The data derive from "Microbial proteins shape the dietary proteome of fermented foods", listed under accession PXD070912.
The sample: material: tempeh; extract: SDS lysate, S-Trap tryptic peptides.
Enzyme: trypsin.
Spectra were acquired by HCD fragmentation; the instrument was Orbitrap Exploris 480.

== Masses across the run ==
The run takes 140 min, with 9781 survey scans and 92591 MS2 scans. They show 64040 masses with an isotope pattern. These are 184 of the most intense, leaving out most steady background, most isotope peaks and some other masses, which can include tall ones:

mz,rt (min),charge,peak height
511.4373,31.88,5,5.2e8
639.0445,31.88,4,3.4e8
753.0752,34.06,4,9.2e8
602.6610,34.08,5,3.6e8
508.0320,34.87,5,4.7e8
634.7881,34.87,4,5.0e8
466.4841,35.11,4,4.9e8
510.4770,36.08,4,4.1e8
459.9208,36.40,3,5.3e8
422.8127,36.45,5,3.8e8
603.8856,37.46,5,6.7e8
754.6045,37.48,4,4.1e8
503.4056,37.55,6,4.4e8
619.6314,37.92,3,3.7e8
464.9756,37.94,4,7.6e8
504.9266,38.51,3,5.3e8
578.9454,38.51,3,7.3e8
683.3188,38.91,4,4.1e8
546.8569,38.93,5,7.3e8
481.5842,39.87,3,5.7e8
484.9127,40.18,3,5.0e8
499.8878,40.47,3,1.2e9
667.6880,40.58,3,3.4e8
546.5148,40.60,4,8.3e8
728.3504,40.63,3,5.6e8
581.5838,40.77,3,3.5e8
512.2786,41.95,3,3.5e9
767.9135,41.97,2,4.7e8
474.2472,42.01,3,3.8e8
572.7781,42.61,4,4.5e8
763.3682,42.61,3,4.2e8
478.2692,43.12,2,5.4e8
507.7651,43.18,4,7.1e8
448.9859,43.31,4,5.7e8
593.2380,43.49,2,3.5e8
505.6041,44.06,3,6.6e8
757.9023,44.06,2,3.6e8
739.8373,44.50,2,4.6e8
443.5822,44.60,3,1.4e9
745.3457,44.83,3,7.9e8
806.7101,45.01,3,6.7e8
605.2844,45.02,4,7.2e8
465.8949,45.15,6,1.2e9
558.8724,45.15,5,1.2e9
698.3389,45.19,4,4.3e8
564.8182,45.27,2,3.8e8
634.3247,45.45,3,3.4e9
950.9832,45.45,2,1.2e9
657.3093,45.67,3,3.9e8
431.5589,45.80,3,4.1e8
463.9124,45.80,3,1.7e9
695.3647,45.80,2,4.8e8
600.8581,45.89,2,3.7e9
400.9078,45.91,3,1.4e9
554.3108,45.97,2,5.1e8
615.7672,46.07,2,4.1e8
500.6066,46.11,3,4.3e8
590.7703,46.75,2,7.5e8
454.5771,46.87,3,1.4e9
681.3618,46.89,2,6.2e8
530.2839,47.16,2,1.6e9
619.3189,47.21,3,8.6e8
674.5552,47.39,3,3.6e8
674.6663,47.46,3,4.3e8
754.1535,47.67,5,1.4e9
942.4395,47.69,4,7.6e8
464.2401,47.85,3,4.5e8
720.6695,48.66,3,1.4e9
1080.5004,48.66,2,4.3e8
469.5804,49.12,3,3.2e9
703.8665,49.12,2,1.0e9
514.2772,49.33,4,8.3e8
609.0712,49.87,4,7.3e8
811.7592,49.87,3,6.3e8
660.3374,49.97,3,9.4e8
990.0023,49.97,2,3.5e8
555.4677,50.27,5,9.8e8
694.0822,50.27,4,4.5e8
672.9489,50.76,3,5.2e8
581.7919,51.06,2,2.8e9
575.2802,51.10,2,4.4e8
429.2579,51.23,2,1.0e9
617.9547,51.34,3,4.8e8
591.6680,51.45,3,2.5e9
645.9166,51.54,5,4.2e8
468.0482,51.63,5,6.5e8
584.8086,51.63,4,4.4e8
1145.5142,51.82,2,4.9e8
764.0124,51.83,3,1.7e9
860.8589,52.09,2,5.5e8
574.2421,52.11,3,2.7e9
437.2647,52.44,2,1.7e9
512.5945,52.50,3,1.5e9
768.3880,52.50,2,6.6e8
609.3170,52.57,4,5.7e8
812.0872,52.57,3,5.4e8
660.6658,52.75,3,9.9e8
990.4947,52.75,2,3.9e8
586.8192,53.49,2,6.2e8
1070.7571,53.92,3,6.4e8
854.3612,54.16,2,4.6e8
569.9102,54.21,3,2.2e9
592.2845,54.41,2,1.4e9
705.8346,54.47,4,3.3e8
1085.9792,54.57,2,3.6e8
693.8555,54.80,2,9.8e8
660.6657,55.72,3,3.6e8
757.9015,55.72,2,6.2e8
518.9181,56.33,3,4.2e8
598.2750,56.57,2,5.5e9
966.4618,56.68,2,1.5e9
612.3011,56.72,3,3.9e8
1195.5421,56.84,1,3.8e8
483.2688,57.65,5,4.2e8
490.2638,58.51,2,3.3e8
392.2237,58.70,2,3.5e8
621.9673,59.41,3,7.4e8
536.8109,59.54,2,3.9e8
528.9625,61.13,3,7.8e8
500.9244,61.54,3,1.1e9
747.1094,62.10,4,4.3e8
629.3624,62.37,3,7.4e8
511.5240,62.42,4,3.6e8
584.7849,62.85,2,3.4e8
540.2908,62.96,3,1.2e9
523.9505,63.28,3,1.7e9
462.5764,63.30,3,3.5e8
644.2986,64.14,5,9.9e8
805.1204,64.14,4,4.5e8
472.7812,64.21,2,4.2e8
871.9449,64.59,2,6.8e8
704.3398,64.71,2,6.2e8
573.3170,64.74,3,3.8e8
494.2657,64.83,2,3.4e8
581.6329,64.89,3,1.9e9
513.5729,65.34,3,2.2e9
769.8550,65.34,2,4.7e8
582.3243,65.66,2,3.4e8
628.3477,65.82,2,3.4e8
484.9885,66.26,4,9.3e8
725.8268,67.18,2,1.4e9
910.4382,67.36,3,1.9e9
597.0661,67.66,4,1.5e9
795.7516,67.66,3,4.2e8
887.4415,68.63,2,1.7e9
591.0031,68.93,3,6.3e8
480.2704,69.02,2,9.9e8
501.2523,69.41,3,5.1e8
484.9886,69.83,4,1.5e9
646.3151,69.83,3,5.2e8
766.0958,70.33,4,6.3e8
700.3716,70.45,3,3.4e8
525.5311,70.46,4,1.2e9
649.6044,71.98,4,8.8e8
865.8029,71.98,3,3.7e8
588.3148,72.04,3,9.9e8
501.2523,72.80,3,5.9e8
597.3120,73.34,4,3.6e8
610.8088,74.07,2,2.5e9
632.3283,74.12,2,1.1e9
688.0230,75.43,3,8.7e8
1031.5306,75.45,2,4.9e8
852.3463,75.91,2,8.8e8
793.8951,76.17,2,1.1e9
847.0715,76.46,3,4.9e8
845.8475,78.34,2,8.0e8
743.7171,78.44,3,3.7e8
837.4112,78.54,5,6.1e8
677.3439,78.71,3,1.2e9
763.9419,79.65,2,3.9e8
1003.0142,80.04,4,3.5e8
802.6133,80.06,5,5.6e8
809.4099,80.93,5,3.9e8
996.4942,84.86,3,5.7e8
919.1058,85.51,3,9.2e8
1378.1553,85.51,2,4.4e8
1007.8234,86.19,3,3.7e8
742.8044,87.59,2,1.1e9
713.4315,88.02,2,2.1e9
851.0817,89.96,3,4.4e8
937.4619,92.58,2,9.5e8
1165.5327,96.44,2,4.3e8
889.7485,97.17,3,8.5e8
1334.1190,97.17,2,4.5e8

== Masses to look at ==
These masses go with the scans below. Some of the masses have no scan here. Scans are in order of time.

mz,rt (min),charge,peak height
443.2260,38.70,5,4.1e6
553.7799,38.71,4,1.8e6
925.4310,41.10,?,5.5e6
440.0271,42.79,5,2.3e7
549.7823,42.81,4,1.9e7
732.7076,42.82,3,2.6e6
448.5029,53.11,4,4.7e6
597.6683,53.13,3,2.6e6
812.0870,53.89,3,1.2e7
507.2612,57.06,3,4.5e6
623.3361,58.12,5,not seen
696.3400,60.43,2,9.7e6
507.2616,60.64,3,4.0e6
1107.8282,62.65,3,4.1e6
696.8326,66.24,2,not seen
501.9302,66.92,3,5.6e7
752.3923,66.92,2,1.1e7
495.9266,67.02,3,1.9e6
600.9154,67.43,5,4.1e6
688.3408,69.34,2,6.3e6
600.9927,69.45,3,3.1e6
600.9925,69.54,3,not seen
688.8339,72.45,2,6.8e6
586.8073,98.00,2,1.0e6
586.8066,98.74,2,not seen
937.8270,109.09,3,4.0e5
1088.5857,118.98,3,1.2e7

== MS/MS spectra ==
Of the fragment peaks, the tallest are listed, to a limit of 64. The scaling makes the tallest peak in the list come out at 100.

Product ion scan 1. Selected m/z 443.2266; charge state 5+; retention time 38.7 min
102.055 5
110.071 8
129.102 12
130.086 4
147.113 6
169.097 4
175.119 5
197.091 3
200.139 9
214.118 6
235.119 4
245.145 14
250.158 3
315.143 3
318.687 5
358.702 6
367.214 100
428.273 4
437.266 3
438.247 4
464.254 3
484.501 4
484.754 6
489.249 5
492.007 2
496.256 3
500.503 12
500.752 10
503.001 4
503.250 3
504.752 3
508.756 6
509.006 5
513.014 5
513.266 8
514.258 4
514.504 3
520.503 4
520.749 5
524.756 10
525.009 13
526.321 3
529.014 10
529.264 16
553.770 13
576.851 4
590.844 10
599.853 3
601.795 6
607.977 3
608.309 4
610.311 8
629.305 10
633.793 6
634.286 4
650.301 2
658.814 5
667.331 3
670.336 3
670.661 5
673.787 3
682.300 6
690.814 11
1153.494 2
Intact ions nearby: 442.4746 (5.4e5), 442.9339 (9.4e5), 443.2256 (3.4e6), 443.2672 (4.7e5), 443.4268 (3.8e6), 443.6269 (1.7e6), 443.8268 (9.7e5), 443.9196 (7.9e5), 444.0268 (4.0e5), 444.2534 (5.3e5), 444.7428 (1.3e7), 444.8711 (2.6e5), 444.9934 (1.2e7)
Candidate: VNLERPM[+15.9949]HLEEDPHAPRR [high, 98%]
Peak assignments: 102.055 immonium E, 110.071 immonium H, 169.097 AP internal, 175.119 y1, 197.091 b2-NH3, 214.118 b2, 235.119 PH internal, 245.145 y6^3, 250.158 y4^2, 318.687 y5^2, 358.702 y6-NH3^2, 367.214 y6^2, 428.273 y3, 489.249 y8^2, 553.770 y9^2, 601.795 y10-NH3^2, 610.311 y10^2, 629.305 y15^3

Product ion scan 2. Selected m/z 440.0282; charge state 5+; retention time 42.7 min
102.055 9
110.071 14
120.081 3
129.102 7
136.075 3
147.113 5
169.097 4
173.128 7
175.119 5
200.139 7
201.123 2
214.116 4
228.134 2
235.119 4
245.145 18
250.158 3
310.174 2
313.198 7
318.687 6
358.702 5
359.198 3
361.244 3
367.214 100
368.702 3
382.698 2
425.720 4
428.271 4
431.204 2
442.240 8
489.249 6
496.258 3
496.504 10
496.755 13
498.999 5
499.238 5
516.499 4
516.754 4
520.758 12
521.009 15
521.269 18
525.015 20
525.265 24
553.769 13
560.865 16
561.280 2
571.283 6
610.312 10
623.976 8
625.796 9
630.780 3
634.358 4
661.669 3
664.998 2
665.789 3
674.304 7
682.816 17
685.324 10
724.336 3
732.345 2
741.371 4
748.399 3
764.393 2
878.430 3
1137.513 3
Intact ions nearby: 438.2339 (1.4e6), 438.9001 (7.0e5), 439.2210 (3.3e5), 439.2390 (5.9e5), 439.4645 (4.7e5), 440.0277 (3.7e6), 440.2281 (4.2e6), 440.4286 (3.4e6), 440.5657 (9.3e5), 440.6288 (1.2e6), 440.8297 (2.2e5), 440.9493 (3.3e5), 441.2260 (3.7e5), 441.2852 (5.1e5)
Compared with scan 1, this peptide measures about 15.99 Da lighter. Shared peaks include scan 1's b2, y1, y3, y4^2, y5^2, y6^2, y6^3 and y9^2. Moved by the same mass, divided by the ion's charge: scan 1's y15^3 to 623.976.
Candidate: VNLERPMHLEEDPHAPRR [high, 99%]
Peak assignments: 102.055 immonium E, 110.071 immonium H, 175.119 y1, 214.116 b2, 245.145 y6^3, 250.158 y4^2, 310.174 b3-NH3, 318.687 y5^2, 358.702 y6-NH3^2, 367.214 y6^2, 428.271 y3, 489.249 b8^2, 553.769 y9^2, 610.312 b10^2, 623.976 y15^3, 661.669 y16^3, 732.345 b12^2

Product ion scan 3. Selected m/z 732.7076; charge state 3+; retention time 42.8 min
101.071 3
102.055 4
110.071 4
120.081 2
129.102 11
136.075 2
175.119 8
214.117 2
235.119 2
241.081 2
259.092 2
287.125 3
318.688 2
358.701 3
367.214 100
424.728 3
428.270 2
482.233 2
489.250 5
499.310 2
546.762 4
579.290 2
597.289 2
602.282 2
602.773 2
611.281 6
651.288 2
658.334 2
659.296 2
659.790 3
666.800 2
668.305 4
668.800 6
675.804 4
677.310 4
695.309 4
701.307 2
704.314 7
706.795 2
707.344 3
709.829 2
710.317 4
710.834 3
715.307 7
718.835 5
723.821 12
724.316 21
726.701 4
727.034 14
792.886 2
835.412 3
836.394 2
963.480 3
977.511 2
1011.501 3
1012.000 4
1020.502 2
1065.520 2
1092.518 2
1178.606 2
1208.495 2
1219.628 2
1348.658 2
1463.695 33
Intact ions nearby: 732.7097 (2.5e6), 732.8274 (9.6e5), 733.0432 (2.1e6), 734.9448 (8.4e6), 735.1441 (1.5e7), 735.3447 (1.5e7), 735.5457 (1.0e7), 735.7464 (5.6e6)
The same neutral mass as scan 2, in a different charge state and at about the same time. Recurring here: that scan's b2, b8^2, y1, y3, y5^2 and y6^2.
Candidate: VNLERPMHLEEDPHAPRR [high, 99%]
Peak assignments: 102.055 immonium E, 110.071 immonium H, 175.119 y1, 214.117 b2, 235.119 PH internal, 241.081 EE-H2O internal, 259.092 EE internal, 318.688 y5^2, 358.701 y6-NH3^2, 367.214 y6^2, 424.728 y7^2, 428.270 y3, 489.250 b8^2, 499.310 y4, 726.701 prec-H2O^3, 727.034 prec-NH3^3, 792.886 y13^2, 977.511 b8, 1011.501 b17^2, 1012.000 b17^2 iso1, 1219.628 b10, 1348.658 b11, 1463.695 b12

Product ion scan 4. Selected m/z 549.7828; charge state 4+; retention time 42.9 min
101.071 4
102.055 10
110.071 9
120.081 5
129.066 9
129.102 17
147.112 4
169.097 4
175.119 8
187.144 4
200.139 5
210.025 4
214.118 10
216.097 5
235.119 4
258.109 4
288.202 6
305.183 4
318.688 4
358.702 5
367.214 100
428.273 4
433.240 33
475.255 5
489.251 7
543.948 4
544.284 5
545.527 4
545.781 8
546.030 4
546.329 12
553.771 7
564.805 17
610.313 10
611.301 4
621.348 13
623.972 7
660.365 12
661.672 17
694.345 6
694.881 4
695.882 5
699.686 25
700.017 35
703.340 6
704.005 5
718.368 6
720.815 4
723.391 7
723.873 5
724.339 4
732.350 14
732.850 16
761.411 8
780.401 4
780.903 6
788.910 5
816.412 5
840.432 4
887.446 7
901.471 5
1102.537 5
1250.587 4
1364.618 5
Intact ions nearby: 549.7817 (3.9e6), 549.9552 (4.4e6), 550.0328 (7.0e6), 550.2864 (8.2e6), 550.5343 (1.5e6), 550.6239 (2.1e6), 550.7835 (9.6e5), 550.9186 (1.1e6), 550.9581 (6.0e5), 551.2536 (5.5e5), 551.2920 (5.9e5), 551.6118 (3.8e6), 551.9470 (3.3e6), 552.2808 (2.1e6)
The same neutral mass as scan 3, at another charge and at about the same time. The peaks in common include scan 3's b2, b8^2, y1, y3, y5^2 and y6^2.
Candidate: VNLERPMHLEEDPHAPRR [high, 99%]
Peak assignments: 102.055 immonium E, 110.071 immonium H, 175.119 y1, 214.118 b2, 318.688 y5^2, 358.702 y6-NH3^2, 367.214 y6^2, 428.273 y3, 489.251 b8^2, 545.527 prec-NH3^4, 545.781 prec-NH3^4 iso1, 546.030 prec-NH3^4 iso2, 553.771 y9^2, 610.313 b10^2, 623.972 y15^3, 661.672 y16^3, 699.686 y17^3, 700.017 y17^3 iso1, 732.350 b12^2, 732.850 b12^2 iso1, 840.432 b7
Probable co-eluting peptide: AGESIKETATNIGASAK (3+), giving 129.066 b2, 147.112 y1, 258.109 b3, 305.183 y3, 433.240 y5, 660.365 y7, 761.411 y8, 816.412 b8, 887.446 b9, 1102.537 b11

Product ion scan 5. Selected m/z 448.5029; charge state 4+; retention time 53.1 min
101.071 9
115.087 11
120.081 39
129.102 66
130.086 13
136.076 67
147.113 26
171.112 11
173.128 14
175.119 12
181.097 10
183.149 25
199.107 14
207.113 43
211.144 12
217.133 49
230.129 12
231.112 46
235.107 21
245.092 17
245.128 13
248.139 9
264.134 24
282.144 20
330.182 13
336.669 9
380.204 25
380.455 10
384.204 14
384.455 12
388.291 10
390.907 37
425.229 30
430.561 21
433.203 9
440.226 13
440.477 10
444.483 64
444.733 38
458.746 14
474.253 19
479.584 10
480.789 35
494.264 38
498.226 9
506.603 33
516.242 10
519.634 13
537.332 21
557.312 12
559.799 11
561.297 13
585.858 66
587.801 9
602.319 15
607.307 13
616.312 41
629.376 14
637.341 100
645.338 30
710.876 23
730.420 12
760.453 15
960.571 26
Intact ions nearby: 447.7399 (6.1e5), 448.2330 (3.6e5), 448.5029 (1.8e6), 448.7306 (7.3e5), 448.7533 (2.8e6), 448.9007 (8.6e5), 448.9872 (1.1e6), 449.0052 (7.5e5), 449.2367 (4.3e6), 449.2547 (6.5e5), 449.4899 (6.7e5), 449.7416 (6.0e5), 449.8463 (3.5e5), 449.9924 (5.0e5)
Candidate: YAPTTSPLSIEKDIKK [high, 99%]
Peak assignments: 129.102 y1-H2O, 130.086 y1-NH3, 136.076 immonium Y, 147.113 y1, 207.113 a2, 211.144 y5^3, 235.107 b2, 388.291 y3, 390.907 y10^3, 433.203 b4, 480.789 y8^2, 516.242 b5-H2O, 519.634 y14^3, 537.332 y9^2, 585.858 y10^2, 629.376 y11^2, 730.420 y13^2, 760.453 y6, 960.571 y8

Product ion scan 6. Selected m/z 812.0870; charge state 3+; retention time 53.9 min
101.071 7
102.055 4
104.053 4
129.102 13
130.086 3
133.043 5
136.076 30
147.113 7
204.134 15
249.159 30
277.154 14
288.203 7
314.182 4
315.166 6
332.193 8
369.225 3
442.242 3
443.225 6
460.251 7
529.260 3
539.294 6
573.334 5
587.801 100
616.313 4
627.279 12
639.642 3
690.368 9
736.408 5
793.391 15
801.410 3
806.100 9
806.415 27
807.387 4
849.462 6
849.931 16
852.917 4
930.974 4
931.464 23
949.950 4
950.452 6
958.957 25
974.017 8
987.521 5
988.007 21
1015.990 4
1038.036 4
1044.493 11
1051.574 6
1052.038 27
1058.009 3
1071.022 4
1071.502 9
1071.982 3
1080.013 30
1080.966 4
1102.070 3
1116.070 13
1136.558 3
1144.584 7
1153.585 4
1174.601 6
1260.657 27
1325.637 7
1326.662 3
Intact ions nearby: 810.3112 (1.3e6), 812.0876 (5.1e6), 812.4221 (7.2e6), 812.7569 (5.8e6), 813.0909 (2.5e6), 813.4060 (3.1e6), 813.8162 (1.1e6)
Candidate: no confident match

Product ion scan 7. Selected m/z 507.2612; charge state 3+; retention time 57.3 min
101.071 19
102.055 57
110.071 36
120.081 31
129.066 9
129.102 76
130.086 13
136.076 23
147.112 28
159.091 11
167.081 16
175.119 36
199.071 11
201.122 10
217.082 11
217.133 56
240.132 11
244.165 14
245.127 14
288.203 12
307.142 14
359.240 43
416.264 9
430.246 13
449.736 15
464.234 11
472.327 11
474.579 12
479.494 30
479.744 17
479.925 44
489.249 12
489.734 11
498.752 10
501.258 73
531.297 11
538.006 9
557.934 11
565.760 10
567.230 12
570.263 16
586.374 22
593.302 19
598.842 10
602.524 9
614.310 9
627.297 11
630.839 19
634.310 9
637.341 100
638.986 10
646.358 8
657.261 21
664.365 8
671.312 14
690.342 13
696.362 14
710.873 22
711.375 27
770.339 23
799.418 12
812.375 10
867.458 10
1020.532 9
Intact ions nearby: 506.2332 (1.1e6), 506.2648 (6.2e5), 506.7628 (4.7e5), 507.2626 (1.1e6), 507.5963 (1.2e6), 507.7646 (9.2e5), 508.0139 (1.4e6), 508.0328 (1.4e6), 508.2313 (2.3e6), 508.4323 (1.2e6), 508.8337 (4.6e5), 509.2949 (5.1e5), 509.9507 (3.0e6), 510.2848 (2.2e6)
Candidate: QMERELM[+15.9949]NLAIR [high, 99%]
Peak assignments: 101.071 a1, 102.055 immonium E, 175.119 y1, 288.203 y2, 359.240 y3, 472.327 y4, 501.258 prec-H2O^3, 598.842 y10-CH4SO^2, 630.839 y10^2, 657.261 b5-NH3, 664.365 y11-CH4SO^2, 696.362 y11^2

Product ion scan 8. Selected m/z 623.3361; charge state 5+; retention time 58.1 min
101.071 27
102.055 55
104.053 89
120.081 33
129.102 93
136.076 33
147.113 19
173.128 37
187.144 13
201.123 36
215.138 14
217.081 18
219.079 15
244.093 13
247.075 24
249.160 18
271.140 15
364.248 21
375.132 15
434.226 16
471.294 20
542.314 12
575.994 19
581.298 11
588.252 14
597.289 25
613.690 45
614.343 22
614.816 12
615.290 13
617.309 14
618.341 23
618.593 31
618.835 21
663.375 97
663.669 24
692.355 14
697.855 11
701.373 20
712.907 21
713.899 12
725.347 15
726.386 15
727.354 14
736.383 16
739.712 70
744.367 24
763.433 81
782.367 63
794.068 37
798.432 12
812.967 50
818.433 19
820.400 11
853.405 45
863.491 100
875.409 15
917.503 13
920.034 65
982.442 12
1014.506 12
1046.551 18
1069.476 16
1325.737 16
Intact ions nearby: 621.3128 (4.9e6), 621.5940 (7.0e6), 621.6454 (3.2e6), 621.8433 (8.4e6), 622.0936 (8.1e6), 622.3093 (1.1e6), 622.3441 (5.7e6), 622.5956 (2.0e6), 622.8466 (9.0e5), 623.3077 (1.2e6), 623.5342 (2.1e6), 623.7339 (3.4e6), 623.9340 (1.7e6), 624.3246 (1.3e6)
Candidate: MDQVKAAMENGVLTVTVPKEEDKKPQVK [high, 99%]
Peak assignments: 101.071 immonium Q, 102.055 immonium E, 104.053 immonium M, 129.102 y1-H2O, 147.113 y1, 173.128 TV-CO internal, 187.144 LT-CO internal, 201.123 TV internal, 215.138 LT internal, 219.079 a2, 244.093 DQ internal, 247.075 b2, 271.140 NGV internal, 364.248 y6^2, 375.132 b3, 471.294 y4, 542.314 y14^3, 575.994 y15^3, 613.690 y16^3, 663.375 y11^2, 712.907 y12^2, 744.367 b7, 763.433 y13^2, 812.967 y14^2, 863.491 y15^2, 875.409 b8, 920.034 y16^2, 1325.737 y11
Probable co-eluting peptide: EKLQDIASEAGQYSAEK (3+), giving 434.226 y4, 597.289 y5, 725.347 y6, 782.367 y7, 798.432 b7, 853.405 y8, 982.442 y9, 1014.506 b9, 1069.476 y10

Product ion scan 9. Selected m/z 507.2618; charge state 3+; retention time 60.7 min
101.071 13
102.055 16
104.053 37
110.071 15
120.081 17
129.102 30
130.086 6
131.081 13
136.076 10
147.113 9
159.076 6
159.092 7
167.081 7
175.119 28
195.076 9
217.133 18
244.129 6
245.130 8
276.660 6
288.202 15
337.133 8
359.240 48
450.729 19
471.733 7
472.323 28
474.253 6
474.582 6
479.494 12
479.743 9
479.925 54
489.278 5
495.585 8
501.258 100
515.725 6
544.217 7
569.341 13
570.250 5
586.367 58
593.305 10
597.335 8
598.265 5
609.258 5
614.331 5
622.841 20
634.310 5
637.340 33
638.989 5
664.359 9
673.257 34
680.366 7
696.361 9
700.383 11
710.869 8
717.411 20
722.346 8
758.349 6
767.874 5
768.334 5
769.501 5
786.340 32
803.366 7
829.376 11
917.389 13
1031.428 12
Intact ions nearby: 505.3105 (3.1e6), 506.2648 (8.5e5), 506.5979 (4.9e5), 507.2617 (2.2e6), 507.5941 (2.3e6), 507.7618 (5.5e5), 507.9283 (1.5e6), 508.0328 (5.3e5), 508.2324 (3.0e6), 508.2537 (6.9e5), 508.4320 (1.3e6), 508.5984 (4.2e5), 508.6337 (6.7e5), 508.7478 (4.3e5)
Same precursor as scan 7, but 3 min later. A modification may sit on another residue here, which would move the fragments between the two sites. Recurring here: that scan's y1, y2, y3, y4 and y11^2.
Candidate: QM[+15.9949]ERELMNLAIR [high, 99%]
Peak assignments: 101.071 a1, 102.055 immonium E, 104.053 immonium M, 175.119 y1, 245.130 LM internal, 288.202 y2, 337.133 b5-NH3^2, 359.240 y3, 472.323 y4, 501.258 prec-H2O^3, 515.725 b8-H2O^2, 544.217 b4-NH3, 569.341 y5-NH3, 586.367 y5, 614.331 y10-NH3^2, 622.841 y10^2, 664.359 y11-CH4SO^2, 673.257 b5-NH3, 696.361 y11^2, 700.383 y6-NH3, 717.411 y6, 786.340 b6-NH3, 803.366 b6, 917.389 b7-NH3, 1031.428 b8-NH3

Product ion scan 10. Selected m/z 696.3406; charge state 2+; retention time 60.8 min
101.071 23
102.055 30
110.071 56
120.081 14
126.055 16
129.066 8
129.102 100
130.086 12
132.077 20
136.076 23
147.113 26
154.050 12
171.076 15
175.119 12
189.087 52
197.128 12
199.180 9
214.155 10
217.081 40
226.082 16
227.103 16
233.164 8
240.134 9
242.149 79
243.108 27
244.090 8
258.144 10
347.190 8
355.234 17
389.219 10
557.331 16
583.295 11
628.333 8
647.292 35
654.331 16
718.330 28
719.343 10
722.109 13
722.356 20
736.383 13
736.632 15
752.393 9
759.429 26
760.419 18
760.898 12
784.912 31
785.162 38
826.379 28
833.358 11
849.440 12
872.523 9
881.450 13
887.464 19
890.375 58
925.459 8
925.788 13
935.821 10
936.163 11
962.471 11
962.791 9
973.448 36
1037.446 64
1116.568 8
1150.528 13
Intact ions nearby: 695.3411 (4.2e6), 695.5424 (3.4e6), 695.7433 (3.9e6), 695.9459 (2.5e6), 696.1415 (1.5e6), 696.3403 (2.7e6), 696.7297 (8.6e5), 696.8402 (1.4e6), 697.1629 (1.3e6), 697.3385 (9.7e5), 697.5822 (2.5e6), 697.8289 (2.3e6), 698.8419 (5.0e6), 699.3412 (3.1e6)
Candidate: GAIIFGDAPNNM[+15.9949]R [high, 99%]
Peak assignments: 101.071 a2, 120.081 immonium F, 129.066 b2, 175.119 y1, 214.155 a3, 242.149 b3, 355.234 b4, 583.295 y5-CH4SO, 647.292 y5, 654.331 y6-CH4SO, 718.330 y6, 826.379 y8-CH4SO, 833.358 y7, 890.375 y8, 973.448 y9-CH4SO, 1037.446 y9, 1150.528 y10

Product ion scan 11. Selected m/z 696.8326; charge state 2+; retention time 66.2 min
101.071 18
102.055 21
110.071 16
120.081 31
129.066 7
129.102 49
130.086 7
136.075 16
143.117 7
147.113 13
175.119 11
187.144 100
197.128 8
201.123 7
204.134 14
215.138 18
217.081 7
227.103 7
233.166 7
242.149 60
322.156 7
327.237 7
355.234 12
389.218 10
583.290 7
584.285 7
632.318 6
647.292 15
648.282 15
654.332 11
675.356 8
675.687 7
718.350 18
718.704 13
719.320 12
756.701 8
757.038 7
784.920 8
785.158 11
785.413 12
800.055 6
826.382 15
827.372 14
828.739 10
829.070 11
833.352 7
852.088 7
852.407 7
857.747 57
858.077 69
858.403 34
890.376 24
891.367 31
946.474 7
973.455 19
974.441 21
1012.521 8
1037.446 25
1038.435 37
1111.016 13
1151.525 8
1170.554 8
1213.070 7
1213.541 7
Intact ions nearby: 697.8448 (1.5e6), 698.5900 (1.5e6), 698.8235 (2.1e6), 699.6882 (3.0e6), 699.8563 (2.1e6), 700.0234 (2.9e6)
Candidate: GAIIFGDAPN[+0.9840]NM[+15.9949]R [low, 50%]; GAIIFGDAPNN[+0.9840]M[+15.9949]R [low, 45%]
Peak assignments, taking the likeliest candidate: 101.071 a2, 120.081 immonium F, 129.066 b2, 175.119 y1, 242.149 b3, 322.156 y2, 355.234 b4, 584.285 y5-CH4SO, 648.282 y5, 719.320 y6, 827.372 y8-CH4SO, 891.367 y8, 974.441 y9-CH4SO, 1038.435 y9, 1151.525 y10

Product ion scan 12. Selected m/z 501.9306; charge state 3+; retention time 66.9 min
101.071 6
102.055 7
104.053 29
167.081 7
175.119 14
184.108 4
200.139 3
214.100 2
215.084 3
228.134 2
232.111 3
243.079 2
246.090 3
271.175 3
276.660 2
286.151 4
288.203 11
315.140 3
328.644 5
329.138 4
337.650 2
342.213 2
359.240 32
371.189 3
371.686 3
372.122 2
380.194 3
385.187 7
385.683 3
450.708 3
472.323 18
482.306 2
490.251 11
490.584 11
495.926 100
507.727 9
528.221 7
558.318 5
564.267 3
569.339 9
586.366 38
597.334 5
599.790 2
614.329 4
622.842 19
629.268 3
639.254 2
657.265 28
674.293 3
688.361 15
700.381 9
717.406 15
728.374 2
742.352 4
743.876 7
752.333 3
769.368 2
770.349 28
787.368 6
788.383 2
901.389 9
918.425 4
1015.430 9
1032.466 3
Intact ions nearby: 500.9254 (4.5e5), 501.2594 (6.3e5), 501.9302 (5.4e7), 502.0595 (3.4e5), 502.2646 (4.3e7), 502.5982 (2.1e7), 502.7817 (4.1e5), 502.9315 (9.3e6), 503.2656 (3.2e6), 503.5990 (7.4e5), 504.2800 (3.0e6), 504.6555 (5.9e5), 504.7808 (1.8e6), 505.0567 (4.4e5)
Compared with scan 7, the neutral mass is about 15.99 Da lighter. The peaks in common include scan 7's y1, y2, y3 and y4. Shifted by that mass, divided by the ion's charge: scan 7's y10^2 to 622.842, y11^2 to 688.361.
Candidate: QMERELMNLAIR [high, 99%]
Peak assignments: 101.071 a1, 102.055 immonium E, 104.053 immonium M, 175.119 y1, 200.139 NL-CO internal, 228.134 NL internal, 232.111 a2, 243.079 b2-NH3, 246.090 MN internal, 271.175 y2-NH3, 286.151 ER internal, 288.203 y2, 328.644 b5-H2O^2, 329.138 b5-NH3^2, 337.650 b5^2, 342.213 y3-NH3, 359.240 y3, 372.122 b3-NH3, 385.187 b6-H2O^2, 450.708 b7-H2O^2, 472.323 y4, 495.926 prec-H2O^3, 507.727 b8-H2O^2, 528.221 b4-NH3, 558.318 y9^2, 564.267 b9-H2O^2, 569.339 y5-NH3, 586.366 y5, 599.790 b10-H2O^2, 614.329 y10-NH3^2, 622.842 y10^2, 657.265 b5-NH3, 674.293 b5, 688.361 y11^2, 700.381 y6-NH3, 717.406 y6, 769.368 b6-H2O, 770.349 b6-NH3, 787.368 b6, 901.389 b7-NH3, 1015.430 b8-NH3, 1032.466 b8

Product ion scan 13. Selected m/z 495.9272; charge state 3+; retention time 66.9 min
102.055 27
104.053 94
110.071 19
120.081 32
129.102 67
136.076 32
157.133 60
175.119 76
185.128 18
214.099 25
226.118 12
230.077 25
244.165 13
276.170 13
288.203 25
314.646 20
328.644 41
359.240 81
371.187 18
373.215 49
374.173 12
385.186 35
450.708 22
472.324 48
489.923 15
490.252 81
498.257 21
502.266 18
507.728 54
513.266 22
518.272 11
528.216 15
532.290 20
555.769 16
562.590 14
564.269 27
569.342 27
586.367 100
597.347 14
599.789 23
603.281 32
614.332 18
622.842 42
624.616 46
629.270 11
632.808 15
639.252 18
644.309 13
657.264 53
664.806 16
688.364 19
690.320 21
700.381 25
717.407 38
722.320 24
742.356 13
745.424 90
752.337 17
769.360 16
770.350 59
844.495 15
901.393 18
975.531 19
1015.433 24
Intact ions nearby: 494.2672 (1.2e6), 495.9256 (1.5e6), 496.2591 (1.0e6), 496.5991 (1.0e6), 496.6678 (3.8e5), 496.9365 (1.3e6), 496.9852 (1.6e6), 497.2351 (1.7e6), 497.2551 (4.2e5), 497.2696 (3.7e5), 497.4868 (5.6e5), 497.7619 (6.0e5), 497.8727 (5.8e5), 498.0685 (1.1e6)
Candidate: not identified

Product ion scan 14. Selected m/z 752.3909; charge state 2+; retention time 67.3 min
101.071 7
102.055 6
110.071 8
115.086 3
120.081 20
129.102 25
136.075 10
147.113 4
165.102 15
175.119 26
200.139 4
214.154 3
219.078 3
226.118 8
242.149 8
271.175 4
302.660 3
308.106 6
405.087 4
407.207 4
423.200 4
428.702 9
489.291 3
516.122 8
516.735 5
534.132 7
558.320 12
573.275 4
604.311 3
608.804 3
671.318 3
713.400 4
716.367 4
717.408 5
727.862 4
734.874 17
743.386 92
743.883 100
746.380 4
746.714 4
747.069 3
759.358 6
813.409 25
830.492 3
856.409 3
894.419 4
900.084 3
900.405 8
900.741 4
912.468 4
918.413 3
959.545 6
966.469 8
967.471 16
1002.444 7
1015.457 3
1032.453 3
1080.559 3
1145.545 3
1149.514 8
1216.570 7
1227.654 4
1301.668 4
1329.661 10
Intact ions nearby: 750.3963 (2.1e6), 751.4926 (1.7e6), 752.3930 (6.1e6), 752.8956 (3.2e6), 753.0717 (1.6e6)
The same neutral mass as scan 12, at another charge and at about the same time. The peaks in common include that scan's b8, y1, y6 and y9^2.
Candidate: QMERELMNLAIR [high, 99%]
Peak assignments: 101.071 a1, 102.055 immonium E, 175.119 y1, 271.175 y2-NH3, 516.735 b8^2, 558.320 y9^2, 573.275 b9^2, 717.408 y6, 743.386 prec-H2O^2, 743.883 prec-NH3^2, 830.492 y7, 900.405 b7-H2O, 918.413 b7, 959.545 y8, 1032.453 b8, 1145.545 b9, 1216.570 b10, 1227.654 y10-NH3, 1301.668 a11, 1329.661 b11

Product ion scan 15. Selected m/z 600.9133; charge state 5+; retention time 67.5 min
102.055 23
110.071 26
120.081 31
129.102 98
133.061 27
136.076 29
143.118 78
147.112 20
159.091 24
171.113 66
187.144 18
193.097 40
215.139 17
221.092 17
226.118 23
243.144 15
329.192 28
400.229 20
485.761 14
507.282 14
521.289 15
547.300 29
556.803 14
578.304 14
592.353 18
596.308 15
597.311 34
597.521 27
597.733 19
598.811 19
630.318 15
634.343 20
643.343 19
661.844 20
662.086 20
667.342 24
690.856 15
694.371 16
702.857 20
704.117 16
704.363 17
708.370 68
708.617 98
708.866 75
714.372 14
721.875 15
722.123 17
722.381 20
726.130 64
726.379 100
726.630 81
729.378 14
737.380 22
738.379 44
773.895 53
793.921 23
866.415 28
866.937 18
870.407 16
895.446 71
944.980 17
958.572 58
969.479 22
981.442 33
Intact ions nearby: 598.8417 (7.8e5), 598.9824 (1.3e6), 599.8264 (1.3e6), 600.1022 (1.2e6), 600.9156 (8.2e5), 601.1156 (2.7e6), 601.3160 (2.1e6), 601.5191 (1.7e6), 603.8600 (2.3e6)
Candidate: VAADLRDKATAVGWAAAHFSAEKTVEGTK [fairly high, 90%]
Peak assignments: 102.055 immonium E, 110.071 immonium H, 120.081 immonium F, 129.102 y1-H2O, 143.118 a2, 147.112 y1, 159.091 immonium W, 171.113 b2, 400.229 RDK internal, 521.289 b10^2, 556.803 b11^2, 598.811 y11^2, 630.318 y18^3, 634.343 y6, 667.342 y12^2, 702.857 y13^2, 729.378 y14-H2O^2, 738.379 y14^2, 773.895 y15^2, 866.937 y16^2, 895.446 y17^2, 944.980 y18^2

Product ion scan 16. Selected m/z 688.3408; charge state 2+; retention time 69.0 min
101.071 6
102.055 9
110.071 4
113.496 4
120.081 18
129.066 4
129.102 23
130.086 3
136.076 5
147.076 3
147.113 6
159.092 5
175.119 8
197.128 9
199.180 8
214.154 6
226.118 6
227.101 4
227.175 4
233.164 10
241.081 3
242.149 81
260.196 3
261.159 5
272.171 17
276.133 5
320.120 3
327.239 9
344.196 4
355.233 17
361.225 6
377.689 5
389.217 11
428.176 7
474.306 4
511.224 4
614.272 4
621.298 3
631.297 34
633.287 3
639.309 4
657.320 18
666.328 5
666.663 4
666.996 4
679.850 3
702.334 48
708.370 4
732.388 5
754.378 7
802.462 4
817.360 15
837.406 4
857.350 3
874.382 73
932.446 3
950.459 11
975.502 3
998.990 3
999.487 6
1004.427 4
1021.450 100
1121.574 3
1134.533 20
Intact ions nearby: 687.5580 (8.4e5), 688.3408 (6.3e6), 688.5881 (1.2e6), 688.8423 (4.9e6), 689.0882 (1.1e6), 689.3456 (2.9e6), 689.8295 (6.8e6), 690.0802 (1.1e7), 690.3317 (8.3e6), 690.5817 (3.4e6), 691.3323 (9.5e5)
Relative to scan 10, this peptide measures about 16.00 Da lighter. Shared peaks include that scan's b2, b3, b4 and y1. Shifted by that mass: that scan's y5 to 631.297, y6 to 702.334, y7 to 817.360, y8 to 874.382, y9 to 1021.450.
Candidate: GAIIFGDAPNNMR [high, 99%]
Peak assignments: 101.071 a2, 120.081 immonium F, 129.066 b2, 175.119 y1, 199.180 II-CO internal, 214.154 a3, 227.175 II internal, 233.164 IF-CO internal, 242.149 b3, 261.159 IF internal, 327.239 a4, 355.233 b4, 511.224 y9^2, 614.272 y5-NH3, 631.297 y5, 702.334 y6, 817.360 y7, 857.350 y8-NH3, 874.382 y8, 1004.427 y9-NH3, 1021.450 y9, 1134.533 y10

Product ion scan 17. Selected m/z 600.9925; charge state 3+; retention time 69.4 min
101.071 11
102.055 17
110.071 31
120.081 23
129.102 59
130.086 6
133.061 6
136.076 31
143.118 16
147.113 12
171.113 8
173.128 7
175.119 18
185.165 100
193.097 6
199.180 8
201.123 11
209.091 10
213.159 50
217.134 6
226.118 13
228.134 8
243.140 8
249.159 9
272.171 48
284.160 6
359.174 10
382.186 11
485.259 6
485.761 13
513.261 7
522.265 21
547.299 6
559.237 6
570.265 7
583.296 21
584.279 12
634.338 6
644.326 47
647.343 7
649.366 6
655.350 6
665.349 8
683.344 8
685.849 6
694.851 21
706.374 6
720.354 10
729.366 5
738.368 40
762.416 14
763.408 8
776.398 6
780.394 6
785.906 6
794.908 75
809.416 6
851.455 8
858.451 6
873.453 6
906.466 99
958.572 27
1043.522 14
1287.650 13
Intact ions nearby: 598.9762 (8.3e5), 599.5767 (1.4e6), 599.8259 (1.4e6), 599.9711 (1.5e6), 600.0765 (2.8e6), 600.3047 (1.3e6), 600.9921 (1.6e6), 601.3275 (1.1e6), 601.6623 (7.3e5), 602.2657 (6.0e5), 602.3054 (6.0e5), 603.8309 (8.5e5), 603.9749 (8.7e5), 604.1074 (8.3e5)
Candidate: VIISTPFHPAYVTAER [fairly high, 90%]; VLISTPFHPAYVTAER [very low, 5%]
Peak assignments, taking the likeliest candidate: 102.055 immonium E, 110.071 immonium H, 120.081 immonium F, 136.076 immonium Y, 173.128 IS-CO internal, 175.119 y1, 185.165 a2, 201.123 IS internal, 213.159 b2, 382.186 PFH internal, 513.261 y9-H2O^2, 522.265 y9^2, 644.326 y11^2, 685.849 y12-H2O^2, 694.851 y12^2, 729.366 y13-H2O^2, 738.368 y6, 785.906 y14-H2O^2, 794.908 y14^2, 809.416 y7, 851.455 y15^2, 906.466 y8, 1043.522 y9, 1287.650 y11

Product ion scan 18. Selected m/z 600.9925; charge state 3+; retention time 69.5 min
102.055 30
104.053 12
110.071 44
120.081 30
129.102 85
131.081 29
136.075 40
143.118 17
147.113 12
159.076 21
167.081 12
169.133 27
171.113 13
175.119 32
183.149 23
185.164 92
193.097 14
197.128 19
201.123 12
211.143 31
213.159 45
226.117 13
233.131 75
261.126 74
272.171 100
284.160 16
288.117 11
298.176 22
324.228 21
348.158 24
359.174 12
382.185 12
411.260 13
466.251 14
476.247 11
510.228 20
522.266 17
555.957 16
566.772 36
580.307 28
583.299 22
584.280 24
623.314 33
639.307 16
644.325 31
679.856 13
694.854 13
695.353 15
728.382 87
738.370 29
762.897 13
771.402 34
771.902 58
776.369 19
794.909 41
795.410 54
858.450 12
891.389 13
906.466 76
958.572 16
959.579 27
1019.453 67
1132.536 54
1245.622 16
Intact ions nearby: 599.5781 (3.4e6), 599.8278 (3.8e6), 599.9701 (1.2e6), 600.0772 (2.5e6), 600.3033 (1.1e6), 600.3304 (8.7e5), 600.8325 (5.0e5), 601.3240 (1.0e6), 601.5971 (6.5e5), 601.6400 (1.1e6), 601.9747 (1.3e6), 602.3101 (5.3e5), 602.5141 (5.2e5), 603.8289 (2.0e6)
The same precursor as scan 17 and at about the same time. Shared peaks include scan 17's b2, y1, y6, y8, y9^2, y11^2, y12^2 and y14^2.
Candidate: VIISTPFHPAYVTAER [fairly high, 90%]; VLISTPFHPAYVTAER [very low, 5%]
Peak assignments, taking the likeliest candidate: 102.055 immonium E, 110.071 immonium H, 120.081 immonium F, 136.075 immonium Y, 175.119 y1, 185.164 a2, 213.159 b2, 382.185 PFH internal, 476.247 y4, 522.266 y9^2, 644.325 y11^2, 694.854 y12^2, 695.353 y12^2 iso1, 738.370 y6, 794.909 y14^2, 795.410 y14^2 iso1, 906.466 y8

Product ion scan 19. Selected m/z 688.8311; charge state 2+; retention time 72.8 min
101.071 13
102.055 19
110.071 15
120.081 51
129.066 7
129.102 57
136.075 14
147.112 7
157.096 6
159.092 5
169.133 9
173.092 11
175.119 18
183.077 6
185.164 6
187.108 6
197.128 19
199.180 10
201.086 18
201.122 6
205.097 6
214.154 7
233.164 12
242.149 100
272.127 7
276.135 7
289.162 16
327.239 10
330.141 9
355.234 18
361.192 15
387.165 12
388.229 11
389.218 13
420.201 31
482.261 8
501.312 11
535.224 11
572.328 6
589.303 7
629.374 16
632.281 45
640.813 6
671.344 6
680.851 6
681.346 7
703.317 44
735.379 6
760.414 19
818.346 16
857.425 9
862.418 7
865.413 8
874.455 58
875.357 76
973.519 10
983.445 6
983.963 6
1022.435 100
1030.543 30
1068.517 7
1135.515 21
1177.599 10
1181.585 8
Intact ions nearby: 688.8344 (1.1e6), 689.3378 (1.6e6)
Compared with scan 16, this peptide measures about 0.98 Da heavier. Recurring here: that scan's b2, b3, b4 and y1. Shifted by that mass: that scan's y5 to 632.281, y6 to 703.317, y7 to 818.346, y8 to 875.357, y9 to 1022.435.
Candidate: GAIIFGDAPN[+0.9840]NMR [high, 98%]
Peak assignments: 101.071 a2, 120.081 immonium F, 129.066 b2, 175.119 y1, 205.097 FG internal, 214.154 a3, 242.149 b3, 327.239 a4, 355.234 b4, 420.201 y3, 535.224 y4, 632.281 y5, 703.317 y6, 818.346 y7, 875.357 y8, 1022.435 y9, 1135.515 y10

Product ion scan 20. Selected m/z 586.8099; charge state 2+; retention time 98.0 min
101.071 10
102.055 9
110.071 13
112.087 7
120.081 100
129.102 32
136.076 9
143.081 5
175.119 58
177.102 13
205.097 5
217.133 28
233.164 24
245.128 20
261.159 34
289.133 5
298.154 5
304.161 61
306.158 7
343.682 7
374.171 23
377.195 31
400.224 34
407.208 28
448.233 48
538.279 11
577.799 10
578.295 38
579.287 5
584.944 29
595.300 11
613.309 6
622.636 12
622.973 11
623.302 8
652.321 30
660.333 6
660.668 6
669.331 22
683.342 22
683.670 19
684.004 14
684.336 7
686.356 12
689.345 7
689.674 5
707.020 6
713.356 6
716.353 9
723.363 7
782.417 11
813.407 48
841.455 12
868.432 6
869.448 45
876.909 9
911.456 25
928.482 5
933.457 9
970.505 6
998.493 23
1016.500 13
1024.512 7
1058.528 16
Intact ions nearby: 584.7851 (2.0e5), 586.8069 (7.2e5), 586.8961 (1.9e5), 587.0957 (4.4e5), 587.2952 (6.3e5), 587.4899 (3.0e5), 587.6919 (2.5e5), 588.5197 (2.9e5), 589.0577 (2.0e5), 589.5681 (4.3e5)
Candidate: PFELPREER [high, 99%]
Peak assignments: 102.055 immonium E, 112.087 immonium R-NH3, 120.081 immonium F, 175.119 y1, 217.133 a2, 245.128 b2, 304.161 y2, 343.682 y5^2, 374.171 b3, 400.224 y6^2, 538.279 y8^2, 577.799 prec-H2O^2, 578.295 prec-NH3^2, 669.331 y5-NH3, 686.356 y5, 782.417 y6-NH3, 841.455 a7, 869.448 b7, 911.456 y7-NH3, 928.482 y7, 998.493 b8, 1058.528 y8-NH3

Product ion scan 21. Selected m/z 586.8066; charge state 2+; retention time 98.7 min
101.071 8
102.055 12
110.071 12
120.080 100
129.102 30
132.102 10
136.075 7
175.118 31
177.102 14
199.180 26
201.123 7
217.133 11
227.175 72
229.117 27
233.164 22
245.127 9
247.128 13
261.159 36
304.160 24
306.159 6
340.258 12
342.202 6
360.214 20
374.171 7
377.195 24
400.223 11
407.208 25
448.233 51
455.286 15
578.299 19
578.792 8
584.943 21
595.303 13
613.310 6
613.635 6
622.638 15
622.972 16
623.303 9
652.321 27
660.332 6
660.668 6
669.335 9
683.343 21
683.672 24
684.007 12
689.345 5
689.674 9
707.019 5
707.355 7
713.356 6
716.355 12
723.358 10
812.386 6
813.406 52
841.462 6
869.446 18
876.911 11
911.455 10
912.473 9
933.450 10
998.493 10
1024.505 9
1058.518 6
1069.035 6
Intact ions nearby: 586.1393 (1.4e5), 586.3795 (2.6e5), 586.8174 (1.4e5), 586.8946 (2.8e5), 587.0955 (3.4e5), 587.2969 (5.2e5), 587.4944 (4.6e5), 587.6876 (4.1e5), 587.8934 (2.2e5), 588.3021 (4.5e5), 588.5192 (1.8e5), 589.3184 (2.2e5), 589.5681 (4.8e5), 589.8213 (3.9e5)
The same precursor as scan 20. Shared peaks include that scan's b2, b3, b7, b8, y1, y2 and y6^2.
Candidate: PFELPREER [fairly high, 95%]
Peak assignments: 102.055 immonium E, 120.080 immonium F, 175.118 y1, 217.133 a2, 245.127 b2, 304.160 y2, 374.171 b3, 400.223 y6^2, 669.335 y5-NH3, 869.446 b7, 911.455 y7-NH3, 998.493 b8, 1058.518 y8-NH3

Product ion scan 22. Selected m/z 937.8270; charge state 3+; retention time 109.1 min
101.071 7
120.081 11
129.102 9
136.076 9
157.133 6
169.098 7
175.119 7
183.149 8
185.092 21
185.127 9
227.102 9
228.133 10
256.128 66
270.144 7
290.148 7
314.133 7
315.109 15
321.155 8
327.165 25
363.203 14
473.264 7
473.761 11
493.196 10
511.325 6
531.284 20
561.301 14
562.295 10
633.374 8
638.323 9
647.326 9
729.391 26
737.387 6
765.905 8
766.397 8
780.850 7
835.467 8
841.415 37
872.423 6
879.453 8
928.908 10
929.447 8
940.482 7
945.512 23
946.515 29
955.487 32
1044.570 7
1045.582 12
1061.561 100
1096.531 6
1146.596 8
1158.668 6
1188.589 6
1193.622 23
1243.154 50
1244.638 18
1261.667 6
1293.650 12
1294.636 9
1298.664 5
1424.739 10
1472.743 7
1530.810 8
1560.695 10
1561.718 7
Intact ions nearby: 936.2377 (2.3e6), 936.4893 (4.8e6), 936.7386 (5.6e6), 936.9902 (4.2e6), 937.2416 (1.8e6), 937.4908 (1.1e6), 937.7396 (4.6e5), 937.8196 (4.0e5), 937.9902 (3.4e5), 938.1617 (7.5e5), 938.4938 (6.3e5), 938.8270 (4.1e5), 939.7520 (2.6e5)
Candidate: [+42.0106]-AAAAPPPAPTPAPEPATSLPETTPLFTR [fairly high, 90%]
Peak assignments: 120.081 immonium F, 169.098 AP internal, 175.119 y1, 185.092 b2, 227.102 PE internal, 228.133 a3, 256.128 b3, 270.144 APT internal, 327.165 b4, 363.203 APPP internal, 531.284 y9^2, 561.301 PPPAPT internal, 633.374 y5, 765.905 y14^2, 835.467 y7, 1061.561 y9, 1243.154 y24^2, 1244.638 y11-NH3, 1261.667 y11, 1530.810 y14

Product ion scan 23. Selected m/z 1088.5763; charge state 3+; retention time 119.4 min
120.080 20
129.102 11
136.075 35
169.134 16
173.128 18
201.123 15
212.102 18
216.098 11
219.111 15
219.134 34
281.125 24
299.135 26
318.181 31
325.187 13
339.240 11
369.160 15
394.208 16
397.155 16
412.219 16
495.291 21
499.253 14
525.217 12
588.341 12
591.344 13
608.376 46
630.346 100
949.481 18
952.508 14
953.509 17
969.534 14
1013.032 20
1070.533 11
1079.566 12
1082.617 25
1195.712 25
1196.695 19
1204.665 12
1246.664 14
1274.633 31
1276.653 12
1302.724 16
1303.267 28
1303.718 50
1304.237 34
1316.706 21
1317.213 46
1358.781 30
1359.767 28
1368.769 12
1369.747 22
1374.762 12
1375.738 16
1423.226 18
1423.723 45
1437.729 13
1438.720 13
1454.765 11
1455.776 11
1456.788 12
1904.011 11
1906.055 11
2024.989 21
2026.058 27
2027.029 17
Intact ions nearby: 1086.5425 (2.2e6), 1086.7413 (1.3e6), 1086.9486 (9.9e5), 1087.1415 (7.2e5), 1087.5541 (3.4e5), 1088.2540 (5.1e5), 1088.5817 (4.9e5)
Candidate: LGPVQLPYTLLYPSSEEGLTFRGIPNSISI with an M+2 precursor [fairly high, 90%]
Peak assignments: 120.080 immonium F, 136.075 immonium Y, 201.123 y2-H2O, 219.134 y2, 281.125 PNS-H2O internal, 299.135 PNS internal, 325.187 PVQ internal, 412.219 IPNS internal, 495.291 b5, 499.253 PNSIS internal, 588.341 PYTLL internal, 591.344 b6-NH3, 608.376 b6, 630.346 y6, 952.508 y18^2, 969.534 b9, 1082.617 b10, 1195.712 b11, 1204.665 y11, 1316.706 b24^2, 1317.213 b24^2 iso1, 1358.781 b12, 1374.762 y13, 1375.738 y25-NH3^2, 1456.788 b27-H2O^2, 1904.011 y18

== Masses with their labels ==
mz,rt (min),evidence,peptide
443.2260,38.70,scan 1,VNLERPM[+15.9949]HLEEDPHAPRR
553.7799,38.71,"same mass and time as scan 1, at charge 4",VNLERPM[+15.9949]HLEEDPHAPRR
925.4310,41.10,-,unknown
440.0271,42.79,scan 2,VNLERPMHLEEDPHAPRR
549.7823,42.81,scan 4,VNLERPMHLEEDPHAPRR
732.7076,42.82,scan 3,VNLERPMHLEEDPHAPRR
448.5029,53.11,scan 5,YAPTTSPLSIEKDIKK
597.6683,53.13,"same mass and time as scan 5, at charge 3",YAPTTSPLSIEKDIKK
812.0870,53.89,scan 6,unknown
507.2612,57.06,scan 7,QMERELM[+15.9949]NLAIR
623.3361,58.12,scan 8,MDQVKAAMENGVLTVTVPKEEDKKPQVK
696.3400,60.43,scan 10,GAIIFGDAPNNM[+15.9949]R
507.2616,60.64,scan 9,QM[+15.9949]ERELMNLAIR
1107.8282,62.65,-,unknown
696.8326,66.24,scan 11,GAIIFGDAPN[+0.9840]NM[+15.9949]R (site uncertain)
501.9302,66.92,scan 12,QMERELMNLAIR
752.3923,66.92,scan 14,QMERELMNLAIR
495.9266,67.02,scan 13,unknown
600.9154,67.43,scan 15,VAADLRDKATAVGWAAAHFSAEKTVEGTK
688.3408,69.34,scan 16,GAIIFGDAPNNMR
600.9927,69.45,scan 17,VIISTPFHPAYVTAER
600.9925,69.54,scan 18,VIISTPFHPAYVTAER
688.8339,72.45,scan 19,GAIIFGDAPN[+0.9840]NMR
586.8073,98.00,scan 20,PFELPREER
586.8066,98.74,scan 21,PFELPREER
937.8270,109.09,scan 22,[+42.0106]-AAAAPPPAPTPAPEPATSLPETTPLFTR
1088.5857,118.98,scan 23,LGPVQLPYTLLYPSSEEGLTFRGIPNSISI with an M+2 precursor